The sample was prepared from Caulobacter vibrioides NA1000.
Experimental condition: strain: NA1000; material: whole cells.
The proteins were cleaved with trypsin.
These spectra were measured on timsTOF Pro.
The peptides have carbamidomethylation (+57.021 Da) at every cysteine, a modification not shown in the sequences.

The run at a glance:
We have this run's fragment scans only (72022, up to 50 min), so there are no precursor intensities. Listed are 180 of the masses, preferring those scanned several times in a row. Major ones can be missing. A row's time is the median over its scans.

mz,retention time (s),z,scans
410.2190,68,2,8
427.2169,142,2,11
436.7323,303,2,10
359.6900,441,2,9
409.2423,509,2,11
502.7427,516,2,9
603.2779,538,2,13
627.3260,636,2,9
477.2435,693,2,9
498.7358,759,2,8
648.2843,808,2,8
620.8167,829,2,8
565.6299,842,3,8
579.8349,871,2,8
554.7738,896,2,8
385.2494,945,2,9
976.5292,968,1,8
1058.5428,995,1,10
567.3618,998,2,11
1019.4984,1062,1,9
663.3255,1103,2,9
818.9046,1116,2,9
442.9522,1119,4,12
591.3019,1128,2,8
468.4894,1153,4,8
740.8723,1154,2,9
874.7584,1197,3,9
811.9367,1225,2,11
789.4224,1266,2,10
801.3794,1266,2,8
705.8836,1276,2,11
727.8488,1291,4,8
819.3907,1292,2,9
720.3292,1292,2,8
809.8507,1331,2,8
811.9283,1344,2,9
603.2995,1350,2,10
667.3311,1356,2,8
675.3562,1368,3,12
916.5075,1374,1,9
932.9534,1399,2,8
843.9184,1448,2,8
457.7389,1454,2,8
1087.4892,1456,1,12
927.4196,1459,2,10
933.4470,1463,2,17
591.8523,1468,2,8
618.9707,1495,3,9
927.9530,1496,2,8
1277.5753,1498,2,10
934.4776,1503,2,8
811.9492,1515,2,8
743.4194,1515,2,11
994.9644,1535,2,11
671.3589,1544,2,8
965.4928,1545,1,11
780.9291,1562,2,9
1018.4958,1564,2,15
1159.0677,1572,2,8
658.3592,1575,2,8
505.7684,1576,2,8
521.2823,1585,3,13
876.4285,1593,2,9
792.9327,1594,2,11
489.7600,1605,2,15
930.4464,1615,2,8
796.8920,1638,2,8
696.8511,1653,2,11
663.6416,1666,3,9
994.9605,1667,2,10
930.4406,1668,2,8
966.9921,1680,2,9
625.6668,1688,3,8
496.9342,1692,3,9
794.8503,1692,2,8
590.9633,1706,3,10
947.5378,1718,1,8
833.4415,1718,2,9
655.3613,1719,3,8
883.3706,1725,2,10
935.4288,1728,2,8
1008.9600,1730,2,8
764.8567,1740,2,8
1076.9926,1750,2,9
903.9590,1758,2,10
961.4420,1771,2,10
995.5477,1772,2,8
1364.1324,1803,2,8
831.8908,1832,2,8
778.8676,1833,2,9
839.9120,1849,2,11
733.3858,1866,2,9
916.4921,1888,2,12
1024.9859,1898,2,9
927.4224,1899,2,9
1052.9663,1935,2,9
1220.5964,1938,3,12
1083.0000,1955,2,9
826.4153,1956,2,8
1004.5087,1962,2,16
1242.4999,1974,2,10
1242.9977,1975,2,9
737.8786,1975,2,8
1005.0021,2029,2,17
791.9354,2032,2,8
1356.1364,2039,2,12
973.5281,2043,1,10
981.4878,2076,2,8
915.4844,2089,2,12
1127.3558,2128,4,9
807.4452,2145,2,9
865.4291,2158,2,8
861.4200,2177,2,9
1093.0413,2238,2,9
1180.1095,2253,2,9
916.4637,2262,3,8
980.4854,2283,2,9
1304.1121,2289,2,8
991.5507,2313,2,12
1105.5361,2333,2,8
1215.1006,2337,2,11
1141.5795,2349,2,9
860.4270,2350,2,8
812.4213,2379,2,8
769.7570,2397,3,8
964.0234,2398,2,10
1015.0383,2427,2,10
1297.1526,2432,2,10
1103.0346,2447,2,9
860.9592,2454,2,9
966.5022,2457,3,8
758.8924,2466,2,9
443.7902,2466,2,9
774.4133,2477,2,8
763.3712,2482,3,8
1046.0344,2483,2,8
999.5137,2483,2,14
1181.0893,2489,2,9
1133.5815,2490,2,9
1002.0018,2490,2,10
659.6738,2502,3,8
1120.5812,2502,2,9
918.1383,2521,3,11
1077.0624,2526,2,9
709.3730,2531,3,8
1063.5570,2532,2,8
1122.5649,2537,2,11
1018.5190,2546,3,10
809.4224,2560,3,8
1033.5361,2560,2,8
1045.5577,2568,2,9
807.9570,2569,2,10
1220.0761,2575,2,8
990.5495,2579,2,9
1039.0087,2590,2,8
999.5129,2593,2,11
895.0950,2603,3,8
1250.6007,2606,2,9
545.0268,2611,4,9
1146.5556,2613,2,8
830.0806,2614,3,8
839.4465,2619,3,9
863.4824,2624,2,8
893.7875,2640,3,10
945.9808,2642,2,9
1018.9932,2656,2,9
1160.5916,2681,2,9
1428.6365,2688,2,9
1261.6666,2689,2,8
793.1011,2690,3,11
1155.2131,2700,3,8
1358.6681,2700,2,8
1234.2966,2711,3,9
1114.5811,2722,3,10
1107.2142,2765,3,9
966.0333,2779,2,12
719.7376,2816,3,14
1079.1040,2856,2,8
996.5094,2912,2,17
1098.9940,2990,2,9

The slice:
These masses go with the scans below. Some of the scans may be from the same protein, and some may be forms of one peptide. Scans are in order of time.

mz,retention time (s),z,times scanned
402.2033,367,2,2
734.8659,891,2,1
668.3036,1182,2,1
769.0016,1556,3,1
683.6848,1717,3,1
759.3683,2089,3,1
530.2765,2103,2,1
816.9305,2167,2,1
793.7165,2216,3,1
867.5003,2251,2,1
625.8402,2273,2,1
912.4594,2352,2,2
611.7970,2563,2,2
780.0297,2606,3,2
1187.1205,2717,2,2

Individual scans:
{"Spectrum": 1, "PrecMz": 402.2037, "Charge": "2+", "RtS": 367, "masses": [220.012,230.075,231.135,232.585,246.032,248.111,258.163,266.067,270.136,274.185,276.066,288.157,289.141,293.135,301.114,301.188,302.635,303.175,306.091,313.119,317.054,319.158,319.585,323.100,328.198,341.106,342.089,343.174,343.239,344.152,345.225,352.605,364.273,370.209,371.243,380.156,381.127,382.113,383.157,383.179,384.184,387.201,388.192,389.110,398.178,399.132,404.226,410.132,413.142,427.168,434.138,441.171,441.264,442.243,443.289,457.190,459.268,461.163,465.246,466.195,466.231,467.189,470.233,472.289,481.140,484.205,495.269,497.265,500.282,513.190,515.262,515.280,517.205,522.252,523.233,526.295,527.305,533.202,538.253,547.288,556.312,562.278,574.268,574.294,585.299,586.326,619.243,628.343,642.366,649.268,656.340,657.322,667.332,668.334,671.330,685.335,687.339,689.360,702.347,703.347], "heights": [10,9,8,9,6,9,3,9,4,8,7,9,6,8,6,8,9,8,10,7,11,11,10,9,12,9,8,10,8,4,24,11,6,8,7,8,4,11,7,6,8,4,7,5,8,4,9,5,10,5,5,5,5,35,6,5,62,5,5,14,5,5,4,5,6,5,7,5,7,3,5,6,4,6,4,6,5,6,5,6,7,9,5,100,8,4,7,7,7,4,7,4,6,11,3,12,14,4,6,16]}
Explained peaks:
| m/z | ion |
|---|---|
| 274.185 | y2 |
| 345.225 | y3 |
| 459.268 | y4 |
| 574.294 | y5 |
| 702.347 | y6 |
| 328.198 | y3-NH3 |
| 442.243 | y4-NH3 |
| 685.335 | y6-NH3 |
| 441.171 | b4-H2O |
| 513.190 | b5-NH3 |
| 301.114 | internal-DNA |
Call: TQDNAVR - 95%
From: N-acyl-L-amino acid amidohydrolase (CCNA_02900, A0A0H3CBR1)

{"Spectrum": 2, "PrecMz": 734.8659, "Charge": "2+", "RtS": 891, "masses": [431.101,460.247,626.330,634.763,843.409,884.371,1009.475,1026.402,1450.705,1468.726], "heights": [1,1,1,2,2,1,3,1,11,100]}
Explained peaks:
| m/z | ion |
|---|---|
| 460.247 | y4 |
| 843.409 | y9 |
| 626.330 | b6 |
| 1009.475 | b11 |
| 1468.726 | precursor |
Call: QLNGGRPGGGDEGVR - 60% / none of these - 40%
From: Cell development regulator SpmY (spmY, A0A0H3C7R4), if the peptide is right

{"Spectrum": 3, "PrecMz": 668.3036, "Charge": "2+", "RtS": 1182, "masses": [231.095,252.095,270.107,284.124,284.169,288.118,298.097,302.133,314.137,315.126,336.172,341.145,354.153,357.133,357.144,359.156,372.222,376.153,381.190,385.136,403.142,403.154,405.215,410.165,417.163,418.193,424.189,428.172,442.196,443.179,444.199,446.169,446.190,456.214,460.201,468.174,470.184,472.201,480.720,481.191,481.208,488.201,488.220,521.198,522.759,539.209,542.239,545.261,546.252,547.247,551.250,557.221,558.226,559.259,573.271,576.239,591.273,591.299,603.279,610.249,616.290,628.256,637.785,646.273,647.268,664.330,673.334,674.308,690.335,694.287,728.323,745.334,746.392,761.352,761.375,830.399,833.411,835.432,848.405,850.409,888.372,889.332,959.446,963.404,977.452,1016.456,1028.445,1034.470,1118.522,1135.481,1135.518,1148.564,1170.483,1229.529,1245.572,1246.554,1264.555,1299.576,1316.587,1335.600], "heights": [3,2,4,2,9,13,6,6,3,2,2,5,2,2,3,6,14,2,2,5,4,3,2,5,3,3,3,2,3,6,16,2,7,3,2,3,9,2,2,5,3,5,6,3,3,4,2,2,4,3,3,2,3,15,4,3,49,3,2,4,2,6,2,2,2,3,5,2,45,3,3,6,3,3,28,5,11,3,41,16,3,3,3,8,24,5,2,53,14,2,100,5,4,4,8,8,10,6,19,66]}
Explained peaks: no assignments
Call: no confident match

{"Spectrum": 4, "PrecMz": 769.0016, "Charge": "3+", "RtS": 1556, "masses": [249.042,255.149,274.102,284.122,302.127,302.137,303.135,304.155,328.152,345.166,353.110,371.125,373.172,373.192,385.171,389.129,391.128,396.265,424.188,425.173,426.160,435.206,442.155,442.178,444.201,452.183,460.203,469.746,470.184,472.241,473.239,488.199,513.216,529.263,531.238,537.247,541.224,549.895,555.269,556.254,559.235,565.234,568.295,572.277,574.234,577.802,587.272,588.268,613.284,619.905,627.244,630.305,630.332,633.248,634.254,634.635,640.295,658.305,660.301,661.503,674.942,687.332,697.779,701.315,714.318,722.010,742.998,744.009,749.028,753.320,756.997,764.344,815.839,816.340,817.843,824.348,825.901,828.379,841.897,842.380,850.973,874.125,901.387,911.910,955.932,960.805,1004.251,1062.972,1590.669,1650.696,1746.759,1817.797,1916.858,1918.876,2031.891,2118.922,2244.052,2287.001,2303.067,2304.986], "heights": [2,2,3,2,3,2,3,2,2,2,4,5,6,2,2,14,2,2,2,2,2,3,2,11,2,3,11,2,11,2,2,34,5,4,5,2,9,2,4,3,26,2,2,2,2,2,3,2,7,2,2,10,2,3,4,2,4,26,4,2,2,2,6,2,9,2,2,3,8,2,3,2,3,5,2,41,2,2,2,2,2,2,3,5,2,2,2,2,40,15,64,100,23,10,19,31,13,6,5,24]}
Explained peaks:
| m/z | ion |
|---|---|
| 435.206 | y3 |
| 633.248 | y10²⁺ |
| 697.779 | y11²⁺ |
| 1590.669 | y13 |
| 824.348 | y14²⁺ |
| 1746.759 | y15 |
| 1817.797 | y16 |
| 1916.858 | y17 |
| 2031.891 | y18 |
| 2118.922 | y19 |
| 274.102 | b3 |
| 389.129 | b4 |
| 488.199 | b5 |
| 559.235 | b6 |
| 658.305 | b7 |
| 815.839 | y14-NH3²⁺ |
| 371.125 | b4-H2O |
| 470.184 | b5-H2O |
| 541.224 | b6-H2O |
| 640.295 | b7-H2O |
| 460.203 | a5 |
| 531.238 | a6 |
| 630.305 | a7 |
| 2304.986 | precursor |
| 284.122 | internal-SDV-H2O |
| 302.137 | internal-SDV |
| 373.172 | internal-SDVA |
| 816.340 | y14-NH3²⁺ isotope |
Call: GESDVAVGPVEGDEDREEMER - 99%
From: Cell development regulator SpmY (spmY, A0A0H3C7R4)

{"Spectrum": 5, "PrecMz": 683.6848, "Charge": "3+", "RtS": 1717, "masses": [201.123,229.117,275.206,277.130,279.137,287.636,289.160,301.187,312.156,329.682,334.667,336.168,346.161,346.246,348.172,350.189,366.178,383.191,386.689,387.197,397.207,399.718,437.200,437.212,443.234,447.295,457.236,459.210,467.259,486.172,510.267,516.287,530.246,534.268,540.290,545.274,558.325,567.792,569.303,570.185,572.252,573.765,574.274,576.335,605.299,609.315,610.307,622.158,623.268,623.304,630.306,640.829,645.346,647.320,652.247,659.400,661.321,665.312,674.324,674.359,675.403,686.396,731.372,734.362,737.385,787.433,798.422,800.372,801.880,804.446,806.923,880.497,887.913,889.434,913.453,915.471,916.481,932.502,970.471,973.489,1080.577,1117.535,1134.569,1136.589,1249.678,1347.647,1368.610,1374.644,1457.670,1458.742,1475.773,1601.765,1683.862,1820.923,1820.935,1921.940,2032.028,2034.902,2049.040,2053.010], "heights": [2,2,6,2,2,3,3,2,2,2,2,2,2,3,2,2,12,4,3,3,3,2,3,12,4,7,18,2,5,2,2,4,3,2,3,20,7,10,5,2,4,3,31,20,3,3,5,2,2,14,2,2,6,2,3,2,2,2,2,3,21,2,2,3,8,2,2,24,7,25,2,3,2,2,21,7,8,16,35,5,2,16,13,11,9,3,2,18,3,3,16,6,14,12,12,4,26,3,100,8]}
Explained peaks:
| m/z | ion |
|---|---|
| 275.206 | y2 |
| 346.246 | y3 |
| 447.295 | y4 |
| 576.335 | y5 |
| 675.403 | y6 |
| 804.446 | y7 |
| 932.502 | y8 |
| 540.290 | y9²⁺ |
| 1136.589 | y10 |
| 1249.678 | y11 |
| 1475.773 | y13 |
| 806.923 | y14²⁺ |
| 1683.862 | y15 |
| 1820.935 | y16 |
| 645.346 | y17³⁺ |
| 229.117 | b2 |
| 366.178 | b3 |
| 437.212 | b4 |
| 574.274 | b5 |
| 287.636 | b5²⁺ |
| 336.168 | b6²⁺ |
| 800.372 | b7 |
| 913.453 | b8 |
| 457.236 | b8²⁺ |
| 970.471 | b9 |
| 1117.535 | b10 |
| 623.304 | b11²⁺ |
| 1374.644 | b12 |
| 801.880 | b14²⁺ |
| 887.913 | b16²⁺ |
| 558.325 | y5-H2O |
| 787.433 | y7-NH3 |
| 915.471 | y8-NH3 |
| 1458.742 | y13-NH3 |
| 798.422 | y14-NH3²⁺ |
| 348.172 | b3-H2O |
| 201.123 | a2 |
| 2049.040 | precursor |
| 301.187 | internal-TAK |
| 346.161 | internal-HAH |
| 397.207 | internal-PELG |
| 459.210 | internal-EVET |
Call: DIHAHPELGFQEVETAKK - 99%
From: N-acyl-L-amino acid amidohydrolase (CCNA_02900, A0A0H3CBR1)

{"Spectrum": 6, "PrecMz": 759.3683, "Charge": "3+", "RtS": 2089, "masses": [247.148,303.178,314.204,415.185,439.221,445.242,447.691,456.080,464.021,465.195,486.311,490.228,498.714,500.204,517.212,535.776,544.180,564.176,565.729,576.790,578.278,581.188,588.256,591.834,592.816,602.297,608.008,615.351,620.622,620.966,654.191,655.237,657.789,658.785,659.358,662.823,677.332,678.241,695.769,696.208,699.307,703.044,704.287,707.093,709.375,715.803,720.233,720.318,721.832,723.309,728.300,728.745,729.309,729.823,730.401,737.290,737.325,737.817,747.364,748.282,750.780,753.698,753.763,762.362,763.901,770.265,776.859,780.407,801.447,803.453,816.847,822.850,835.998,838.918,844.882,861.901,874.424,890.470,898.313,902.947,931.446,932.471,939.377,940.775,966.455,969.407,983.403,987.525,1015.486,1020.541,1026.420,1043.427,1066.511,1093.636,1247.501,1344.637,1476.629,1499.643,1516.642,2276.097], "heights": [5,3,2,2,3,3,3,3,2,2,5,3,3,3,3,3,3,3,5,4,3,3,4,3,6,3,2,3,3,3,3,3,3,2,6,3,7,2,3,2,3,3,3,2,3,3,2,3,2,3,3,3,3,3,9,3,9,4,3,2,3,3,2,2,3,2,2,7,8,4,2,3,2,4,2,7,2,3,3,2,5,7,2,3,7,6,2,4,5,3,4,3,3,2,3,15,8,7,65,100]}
Explained peaks:
| m/z | ion |
|---|---|
| 659.358 | y6 |
| 730.401 | y7 |
| 801.447 | y8 |
| 932.471 | y9 |
| 861.901 | y16²⁺ |
| 1015.486 | y19²⁺ |
| 247.148 | b2 |
| 490.228 | b9²⁺ |
| 1344.637 | b12 |
| 753.698 | precursor-NH3³⁺ |
| 2276.097 | precursor |
Call: VFVAHACGHDIHMAAWVGAAR - 90%
From: N-acyl-L-amino acid amidohydrolase (CCNA_02900, A0A0H3CBR1)

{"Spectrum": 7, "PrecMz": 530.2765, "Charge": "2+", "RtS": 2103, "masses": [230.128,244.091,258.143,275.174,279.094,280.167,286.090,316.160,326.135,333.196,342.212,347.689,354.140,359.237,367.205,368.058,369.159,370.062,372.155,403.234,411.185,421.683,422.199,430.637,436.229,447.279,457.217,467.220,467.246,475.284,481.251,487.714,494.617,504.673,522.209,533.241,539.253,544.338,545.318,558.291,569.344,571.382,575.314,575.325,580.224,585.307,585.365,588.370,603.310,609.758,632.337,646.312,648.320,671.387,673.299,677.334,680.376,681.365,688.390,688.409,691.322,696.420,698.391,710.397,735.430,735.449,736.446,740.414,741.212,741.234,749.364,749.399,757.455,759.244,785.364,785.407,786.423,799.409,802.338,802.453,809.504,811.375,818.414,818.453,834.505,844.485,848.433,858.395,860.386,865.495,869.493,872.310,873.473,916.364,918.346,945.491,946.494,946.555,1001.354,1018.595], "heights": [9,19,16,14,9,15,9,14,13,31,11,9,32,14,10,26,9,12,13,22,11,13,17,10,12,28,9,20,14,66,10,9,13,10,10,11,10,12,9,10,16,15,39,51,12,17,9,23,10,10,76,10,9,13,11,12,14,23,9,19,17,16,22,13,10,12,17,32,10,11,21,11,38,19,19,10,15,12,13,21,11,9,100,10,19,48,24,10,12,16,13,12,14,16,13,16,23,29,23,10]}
Explained peaks:
| m/z | ion |
|---|---|
| 333.196 | y2 |
| 575.325 | y4 |
| 688.409 | y5 |
| 802.453 | y6 |
| 372.155 | b4 |
| 558.291 | y4-NH3 |
| 671.387 | y5-NH3 |
| 354.140 | b4-H2O |
Call: EGANIELWK - 90%
From: Glutathionylspermidine synthase family (CCNA_02446, A0A0H3CAN6)

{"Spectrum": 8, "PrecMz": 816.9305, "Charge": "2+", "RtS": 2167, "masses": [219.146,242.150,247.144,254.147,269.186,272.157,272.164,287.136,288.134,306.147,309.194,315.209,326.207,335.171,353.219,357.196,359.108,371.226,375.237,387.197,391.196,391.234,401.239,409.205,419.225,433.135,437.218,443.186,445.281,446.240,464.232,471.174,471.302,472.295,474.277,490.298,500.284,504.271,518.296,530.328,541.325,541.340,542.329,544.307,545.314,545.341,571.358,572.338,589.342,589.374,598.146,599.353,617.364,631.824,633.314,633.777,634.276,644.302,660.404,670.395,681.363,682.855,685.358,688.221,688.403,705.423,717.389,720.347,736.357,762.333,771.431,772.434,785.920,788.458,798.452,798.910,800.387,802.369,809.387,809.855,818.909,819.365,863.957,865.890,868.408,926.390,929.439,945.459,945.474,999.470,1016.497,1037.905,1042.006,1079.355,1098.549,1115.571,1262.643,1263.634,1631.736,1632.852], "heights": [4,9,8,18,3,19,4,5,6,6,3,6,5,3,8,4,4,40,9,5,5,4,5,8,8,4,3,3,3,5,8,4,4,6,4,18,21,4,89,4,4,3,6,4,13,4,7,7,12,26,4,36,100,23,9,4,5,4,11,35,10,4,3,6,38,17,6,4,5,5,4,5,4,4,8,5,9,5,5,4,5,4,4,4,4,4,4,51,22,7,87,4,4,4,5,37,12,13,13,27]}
Explained peaks:
| m/z | ion |
|---|---|
| 375.237 | y3 |
| 504.271 | y4 |
| 633.314 | y5 |
| 720.347 | y6 |
| 409.205 | y7²⁺ |
| 945.459 | y8 |
| 1016.497 | y9 |
| 1115.571 | y10 |
| 1262.643 | y11 |
| 631.824 | y11²⁺ |
| 681.363 | y12²⁺ |
| 272.157 | b3 |
| 371.226 | b4 |
| 518.296 | b5 |
| 617.364 | b6 |
| 688.403 | b7 |
| 800.387 | y7-NH3 |
| 464.232 | y8-H2O²⁺ |
| 999.470 | y9-NH3 |
| 1098.549 | y10-NH3 |
| 254.147 | b3-H2O |
| 353.219 | b4-H2O |
| 500.284 | b5-H2O |
| 599.353 | b6-H2O |
| 670.395 | b7-H2O |
| 798.452 | b8-H2O |
| 490.298 | a5 |
| 660.404 | a7 |
| 1632.852 | precursor |
| 219.146 | internal-VF-CO |
| 247.144 | internal-VF |
| 446.240 | internal-FVAQ |
Call: GTLVFVAQPSEETVR - 99%
From: N-acyl-L-amino acid amidohydrolase (CCNA_02900, A0A0H3CBR1)

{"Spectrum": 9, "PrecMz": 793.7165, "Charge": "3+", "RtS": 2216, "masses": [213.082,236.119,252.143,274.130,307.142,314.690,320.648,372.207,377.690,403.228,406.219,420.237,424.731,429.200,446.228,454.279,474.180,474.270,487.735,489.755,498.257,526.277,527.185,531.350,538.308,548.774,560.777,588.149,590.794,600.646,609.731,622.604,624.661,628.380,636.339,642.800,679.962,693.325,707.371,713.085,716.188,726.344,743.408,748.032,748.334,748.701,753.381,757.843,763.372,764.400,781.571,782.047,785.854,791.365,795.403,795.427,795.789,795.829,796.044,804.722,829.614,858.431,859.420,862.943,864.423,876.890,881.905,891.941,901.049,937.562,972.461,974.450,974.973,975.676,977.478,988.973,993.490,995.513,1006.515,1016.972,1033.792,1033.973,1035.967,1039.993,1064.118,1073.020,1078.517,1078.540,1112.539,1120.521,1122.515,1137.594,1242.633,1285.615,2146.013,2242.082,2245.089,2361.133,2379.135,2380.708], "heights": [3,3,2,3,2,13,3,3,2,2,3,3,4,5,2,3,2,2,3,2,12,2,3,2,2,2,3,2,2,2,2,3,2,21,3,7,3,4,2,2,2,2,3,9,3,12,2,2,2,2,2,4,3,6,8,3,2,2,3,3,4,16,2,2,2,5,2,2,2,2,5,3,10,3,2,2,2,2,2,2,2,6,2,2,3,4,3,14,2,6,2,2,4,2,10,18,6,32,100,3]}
Explained peaks:
| m/z | ion |
|---|---|
| 403.228 | y3 |
| 628.380 | y5 |
| 314.690 | y5²⁺ |
| 743.408 | y6 |
| 372.207 | y6²⁺ |
| 858.431 | y7 |
| 1120.521 | y9 |
| 560.777 | y9²⁺ |
| 1073.020 | y18²⁺ |
| 2242.082 | y19 |
| 748.032 | y19³⁺ |
| 429.200 | b4 |
| 320.648 | b6²⁺ |
| 753.381 | b7 |
| 995.513 | b9 |
| 498.257 | b9²⁺ |
| 548.774 | b10²⁺ |
| 988.973 | b17²⁺ |
| 748.334 | y12-H2O²⁺ |
| 1112.539 | y19-H2O²⁺ |
| 274.130 | b3-H2O |
| 424.731 | b8-H2O²⁺ |
| 1078.540 | b10-H2O |
| 2379.135 | precursor |
Call: HPGHPNLLETYFDDDPKVER - 99%
From: Glutathionylspermidine synthase family (CCNA_02446, A0A0H3CAN6)

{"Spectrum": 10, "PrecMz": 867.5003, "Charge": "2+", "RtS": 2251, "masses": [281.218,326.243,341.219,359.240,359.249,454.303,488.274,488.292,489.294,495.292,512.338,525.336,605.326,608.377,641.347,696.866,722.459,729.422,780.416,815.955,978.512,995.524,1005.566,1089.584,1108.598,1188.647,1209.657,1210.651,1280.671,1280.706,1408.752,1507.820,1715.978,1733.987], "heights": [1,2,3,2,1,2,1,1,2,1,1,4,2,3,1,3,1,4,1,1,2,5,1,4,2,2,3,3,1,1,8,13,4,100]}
Explained peaks:
| m/z | ion |
|---|---|
| 359.240 | y3 |
| 488.274 | y4 |
| 729.422 | y6 |
| 995.524 | y8 |
| 1108.598 | y9 |
| 1209.657 | y10 |
| 605.326 | y10²⁺ |
| 1280.706 | y11 |
| 1408.752 | y12 |
| 1507.820 | y13 |
| 326.243 | b3 |
| 454.303 | b4 |
| 525.336 | b5 |
| 1005.566 | b9 |
| 978.512 | y8-NH3 |
| 608.377 | b6-H2O |
| 1733.987 | precursor |
| 341.219 | internal-LVQ |
| 1210.651 | y10 isotope |
Call: LLVQATLEHQIEIAR - 99%
From: Cell development regulator SpmY (spmY, A0A0H3C7R4)

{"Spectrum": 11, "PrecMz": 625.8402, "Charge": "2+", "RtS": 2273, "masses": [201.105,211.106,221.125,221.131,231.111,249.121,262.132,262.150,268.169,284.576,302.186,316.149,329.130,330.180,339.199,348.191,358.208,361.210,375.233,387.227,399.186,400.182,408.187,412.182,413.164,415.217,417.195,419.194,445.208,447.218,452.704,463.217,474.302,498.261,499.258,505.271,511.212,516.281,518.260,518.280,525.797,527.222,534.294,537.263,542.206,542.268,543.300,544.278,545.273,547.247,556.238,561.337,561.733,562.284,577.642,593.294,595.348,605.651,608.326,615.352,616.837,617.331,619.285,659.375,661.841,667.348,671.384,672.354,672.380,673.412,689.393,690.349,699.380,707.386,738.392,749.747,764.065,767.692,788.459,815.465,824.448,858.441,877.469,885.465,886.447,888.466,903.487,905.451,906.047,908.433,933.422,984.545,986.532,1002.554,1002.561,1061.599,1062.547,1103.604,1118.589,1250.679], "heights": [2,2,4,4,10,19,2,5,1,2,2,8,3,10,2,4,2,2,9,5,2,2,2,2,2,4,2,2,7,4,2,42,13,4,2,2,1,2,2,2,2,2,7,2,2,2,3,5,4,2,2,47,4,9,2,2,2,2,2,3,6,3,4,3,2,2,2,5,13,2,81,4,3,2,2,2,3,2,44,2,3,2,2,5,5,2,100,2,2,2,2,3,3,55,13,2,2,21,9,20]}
Explained peaks:
| m/z | ion |
|---|---|
| 262.150 | y2 |
| 375.233 | y3 |
| 474.302 | y4 |
| 561.337 | y5 |
| 689.393 | y6 |
| 788.459 | y7 |
| 903.487 | y8 |
| 1002.561 | y9 |
| 1103.604 | y10 |
| 249.121 | b2 |
| 348.191 | b3 |
| 463.217 | b4 |
| 562.284 | b5 |
| 690.349 | b6 |
| 358.208 | y3-NH3 |
| 671.384 | y6-H2O |
| 984.545 | y9-H2O |
| 543.300 | y10-H2O²⁺ |
| 231.111 | b2-H2O |
| 330.180 | b3-H2O |
| 445.208 | b4-H2O |
| 544.278 | b5-H2O |
| 858.441 | b8-H2O |
| 221.131 | a2 |
| 534.294 | a5 |
| 616.837 | precursor-H2O²⁺ |
| 617.331 | precursor-NH3²⁺ |
| 316.149 | internal-TVD |
| 415.217 | internal-TVDV |
Call: FTVDVQSVISR - 99%
From: N-acyl-L-amino acid amidohydrolase (CCNA_02900, A0A0H3CBR1)

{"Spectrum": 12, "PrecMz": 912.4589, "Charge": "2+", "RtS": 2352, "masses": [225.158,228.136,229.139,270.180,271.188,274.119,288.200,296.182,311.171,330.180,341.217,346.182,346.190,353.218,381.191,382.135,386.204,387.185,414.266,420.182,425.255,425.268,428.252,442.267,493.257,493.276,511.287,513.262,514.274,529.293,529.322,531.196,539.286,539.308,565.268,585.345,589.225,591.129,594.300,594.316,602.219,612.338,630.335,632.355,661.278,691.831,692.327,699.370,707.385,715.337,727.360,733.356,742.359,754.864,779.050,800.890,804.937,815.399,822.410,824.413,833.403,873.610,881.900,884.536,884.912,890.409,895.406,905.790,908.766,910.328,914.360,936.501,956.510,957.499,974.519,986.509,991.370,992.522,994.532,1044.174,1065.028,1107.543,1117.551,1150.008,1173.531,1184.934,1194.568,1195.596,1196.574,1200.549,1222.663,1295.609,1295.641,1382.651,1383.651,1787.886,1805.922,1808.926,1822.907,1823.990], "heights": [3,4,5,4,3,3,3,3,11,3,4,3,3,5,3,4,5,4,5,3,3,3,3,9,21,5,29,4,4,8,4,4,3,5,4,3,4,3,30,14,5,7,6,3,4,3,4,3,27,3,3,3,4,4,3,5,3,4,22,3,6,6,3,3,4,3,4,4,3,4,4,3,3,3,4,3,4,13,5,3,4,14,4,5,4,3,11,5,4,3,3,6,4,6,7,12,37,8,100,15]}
Explained peaks:
| m/z | ion |
|---|---|
| 346.182 | y3 |
| 493.257 | y4 |
| 594.300 | y5 |
| 707.385 | y6 |
| 822.410 | y7 |
| 992.522 | y9 |
| 1107.543 | y10 |
| 1194.568 | y11 |
| 1295.609 | y12 |
| 1382.651 | y13 |
| 691.831 | y13²⁺ |
| 742.359 | y14²⁺ |
| 228.136 | b3 |
| 341.217 | b4 |
| 442.267 | b5 |
| 529.293 | b6 |
| 630.335 | b7 |
| 1117.551 | b12 |
| 974.519 | y9-H2O |
| 733.356 | y14-H2O²⁺ |
| 511.287 | b6-H2O |
| 612.338 | b7-H2O |
| 699.370 | b8-H2O |
| 270.180 | internal-GVL |
| 692.327 | y13²⁺ isotope |
| 1383.651 | y13 isotope |
Call: AGVLTSTSDGLDITFNGR - 99%
From: N-acyl-L-amino acid amidohydrolase (CCNA_02900, A0A0H3CBR1)

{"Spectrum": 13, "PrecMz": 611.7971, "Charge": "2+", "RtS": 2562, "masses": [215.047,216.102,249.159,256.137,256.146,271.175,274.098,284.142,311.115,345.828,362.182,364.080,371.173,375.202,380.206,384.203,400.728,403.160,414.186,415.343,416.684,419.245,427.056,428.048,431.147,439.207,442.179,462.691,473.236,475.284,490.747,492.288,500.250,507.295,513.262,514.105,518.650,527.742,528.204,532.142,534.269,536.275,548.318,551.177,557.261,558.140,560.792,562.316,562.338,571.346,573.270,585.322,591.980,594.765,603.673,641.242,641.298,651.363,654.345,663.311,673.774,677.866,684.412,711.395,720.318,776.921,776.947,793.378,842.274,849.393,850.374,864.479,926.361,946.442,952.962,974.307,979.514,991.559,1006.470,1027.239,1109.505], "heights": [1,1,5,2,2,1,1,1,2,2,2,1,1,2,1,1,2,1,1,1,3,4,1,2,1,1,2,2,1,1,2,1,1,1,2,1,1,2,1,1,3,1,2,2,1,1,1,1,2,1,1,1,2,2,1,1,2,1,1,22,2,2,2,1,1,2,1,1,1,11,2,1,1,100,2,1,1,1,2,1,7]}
Explained peaks:
| m/z | ion |
|---|---|
| 419.245 | y3 |
| 534.269 | y4 |
| 663.311 | y5 |
| 849.393 | y6 |
| 946.442 | y7 |
| 1109.505 | y8 |
| 271.175 | y2-NH3 |
| 416.684 | y6-NH3²⁺ |
| 249.159 | a2 |
| 528.204 | internal-PWED |
Call: LYPWEDMLR - 99%
From: Glutathionylspermidine synthase family (CCNA_02446, A0A0H3CAN6)

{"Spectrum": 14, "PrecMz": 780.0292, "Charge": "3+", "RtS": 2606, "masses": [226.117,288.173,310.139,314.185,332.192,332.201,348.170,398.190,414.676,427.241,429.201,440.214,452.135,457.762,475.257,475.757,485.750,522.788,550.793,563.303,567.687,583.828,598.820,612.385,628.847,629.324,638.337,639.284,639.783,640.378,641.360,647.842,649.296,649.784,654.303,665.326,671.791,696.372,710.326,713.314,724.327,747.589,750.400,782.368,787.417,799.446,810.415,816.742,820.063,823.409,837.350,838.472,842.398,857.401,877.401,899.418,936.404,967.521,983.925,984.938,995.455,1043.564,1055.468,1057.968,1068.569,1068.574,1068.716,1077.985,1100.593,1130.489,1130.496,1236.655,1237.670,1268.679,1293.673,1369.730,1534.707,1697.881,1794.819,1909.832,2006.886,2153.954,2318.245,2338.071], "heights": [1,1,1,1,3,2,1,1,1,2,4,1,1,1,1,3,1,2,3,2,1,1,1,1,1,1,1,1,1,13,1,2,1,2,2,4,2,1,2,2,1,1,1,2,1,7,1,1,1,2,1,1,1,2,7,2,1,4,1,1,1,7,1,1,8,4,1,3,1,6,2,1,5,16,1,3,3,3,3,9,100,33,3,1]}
Explained peaks:
| m/z | ion |
|---|---|
| 665.326 | y5 |
| 877.401 | y7 |
| 649.296 | y11²⁺ |
| 1794.819 | y16 |
| 1909.832 | y17 |
| 2006.886 | y18 |
| 2153.954 | y19 |
| 332.201 | b3 |
| 314.185 | b3-H2O |
| 2338.071 | precursor |
Call: AIFPN[Deamidated]GGFVHFASDPDFVEDR - 30% / none of these - 70%
From: Glutathionylspermidine synthase family (CCNA_02446, A0A0H3CAN6), if the peptide is right

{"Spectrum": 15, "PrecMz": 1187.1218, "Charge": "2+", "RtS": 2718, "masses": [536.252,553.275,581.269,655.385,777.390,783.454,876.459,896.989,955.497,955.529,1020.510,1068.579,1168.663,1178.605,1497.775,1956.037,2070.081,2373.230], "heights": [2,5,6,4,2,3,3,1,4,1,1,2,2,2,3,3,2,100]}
Explained peaks:
| m/z | ion |
|---|---|
| 655.385 | y7 |
| 783.454 | y8 |
| 955.497 | y10 |
| 1068.579 | y11 |
| 1497.775 | y15 |
| 896.989 | y18²⁺ |
| 1956.037 | y19 |
| 2070.081 | y20 |
| 581.269 | b5 |
| 777.390 | b7 |
| 876.459 | b8 |
| 1020.510 | b10 |
| 553.275 | a5 |
| 1178.605 | precursor-NH3²⁺ |
| 2373.230 | precursor |
Call: FGVNYPVVGSWVIGDQPAGVGVR - 90%
From: Glutathionylspermidine synthase family (CCNA_02446, A0A0H3CAN6)

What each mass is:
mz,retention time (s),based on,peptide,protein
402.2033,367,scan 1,TQDNAVR,N-acyl-L-amino acid amidohydrolase (A0A0H3CBR1)
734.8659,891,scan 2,QLNGGRPGGGDEGVR (uncertain),"spmY, if the peptide is right"
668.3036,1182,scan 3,not assigned,-
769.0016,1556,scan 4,GESDVAVGPVEGDEDREEMER,spmY
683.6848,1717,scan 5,DIHAHPELGFQEVETAKK,N-acyl-L-amino acid amidohydrolase (A0A0H3CBR1)
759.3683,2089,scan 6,VFVAHACGHDIHMAAWVGAAR,N-acyl-L-amino acid amidohydrolase (A0A0H3CBR1)
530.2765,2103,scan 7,EGANIELWK,Glutathionylspermidine synthase family (A0A0H3CAN6)
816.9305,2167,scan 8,GTLVFVAQPSEETVR,N-acyl-L-amino acid amidohydrolase (A0A0H3CBR1)
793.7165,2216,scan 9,HPGHPNLLETYFDDDPKVER,Glutathionylspermidine synthase family (A0A0H3CAN6)
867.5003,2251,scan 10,LLVQATLEHQIEIAR,spmY
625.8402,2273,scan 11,FTVDVQSVISR,N-acyl-L-amino acid amidohydrolase (A0A0H3CBR1)
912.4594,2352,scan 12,AGVLTSTSDGLDITFNGR,N-acyl-L-amino acid amidohydrolase (A0A0H3CBR1)
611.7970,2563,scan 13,LYPWEDMLR,Glutathionylspermidine synthase family (A0A0H3CAN6)
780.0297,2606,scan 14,AIFPN[Deamidated]GGFVHFASDPDFVEDR (only a guess),"Glutathionylspermidine synthase family (A0A0H3CAN6), if the peptide is right"
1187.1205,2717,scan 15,FGVNYPVVGSWVIGDQPAGVGVR,Glutathionylspermidine synthase family (A0A0H3CAN6)

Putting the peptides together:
- Scans 1, 5, 6, 8, 11 and 12: 6 peptides of N-acyl-L-amino acid amidohydrolase (CCNA_02900, A0A0H3CBR1). These scans cover residues 49-66, 131-151, 162-176, 214-231, 251-261 and 297-303 of its 437 residues.
- Scans 4 and 10: 2 peptides of Cell development regulator SpmY (spmY, A0A0H3C7R4). These scans cover residues 104-118 and 223-243 of its 361 residues. Scan 2 may belong here too.
- Scans 7, 9, 13 and 15: 4 peptides of Glutathionylspermidine synthase family (CCNA_02446, A0A0H3CAN6). These scans cover residues 232-240, 276-295, 309-317 and 345-367 of its 387 residues. Scan 14 may belong here too.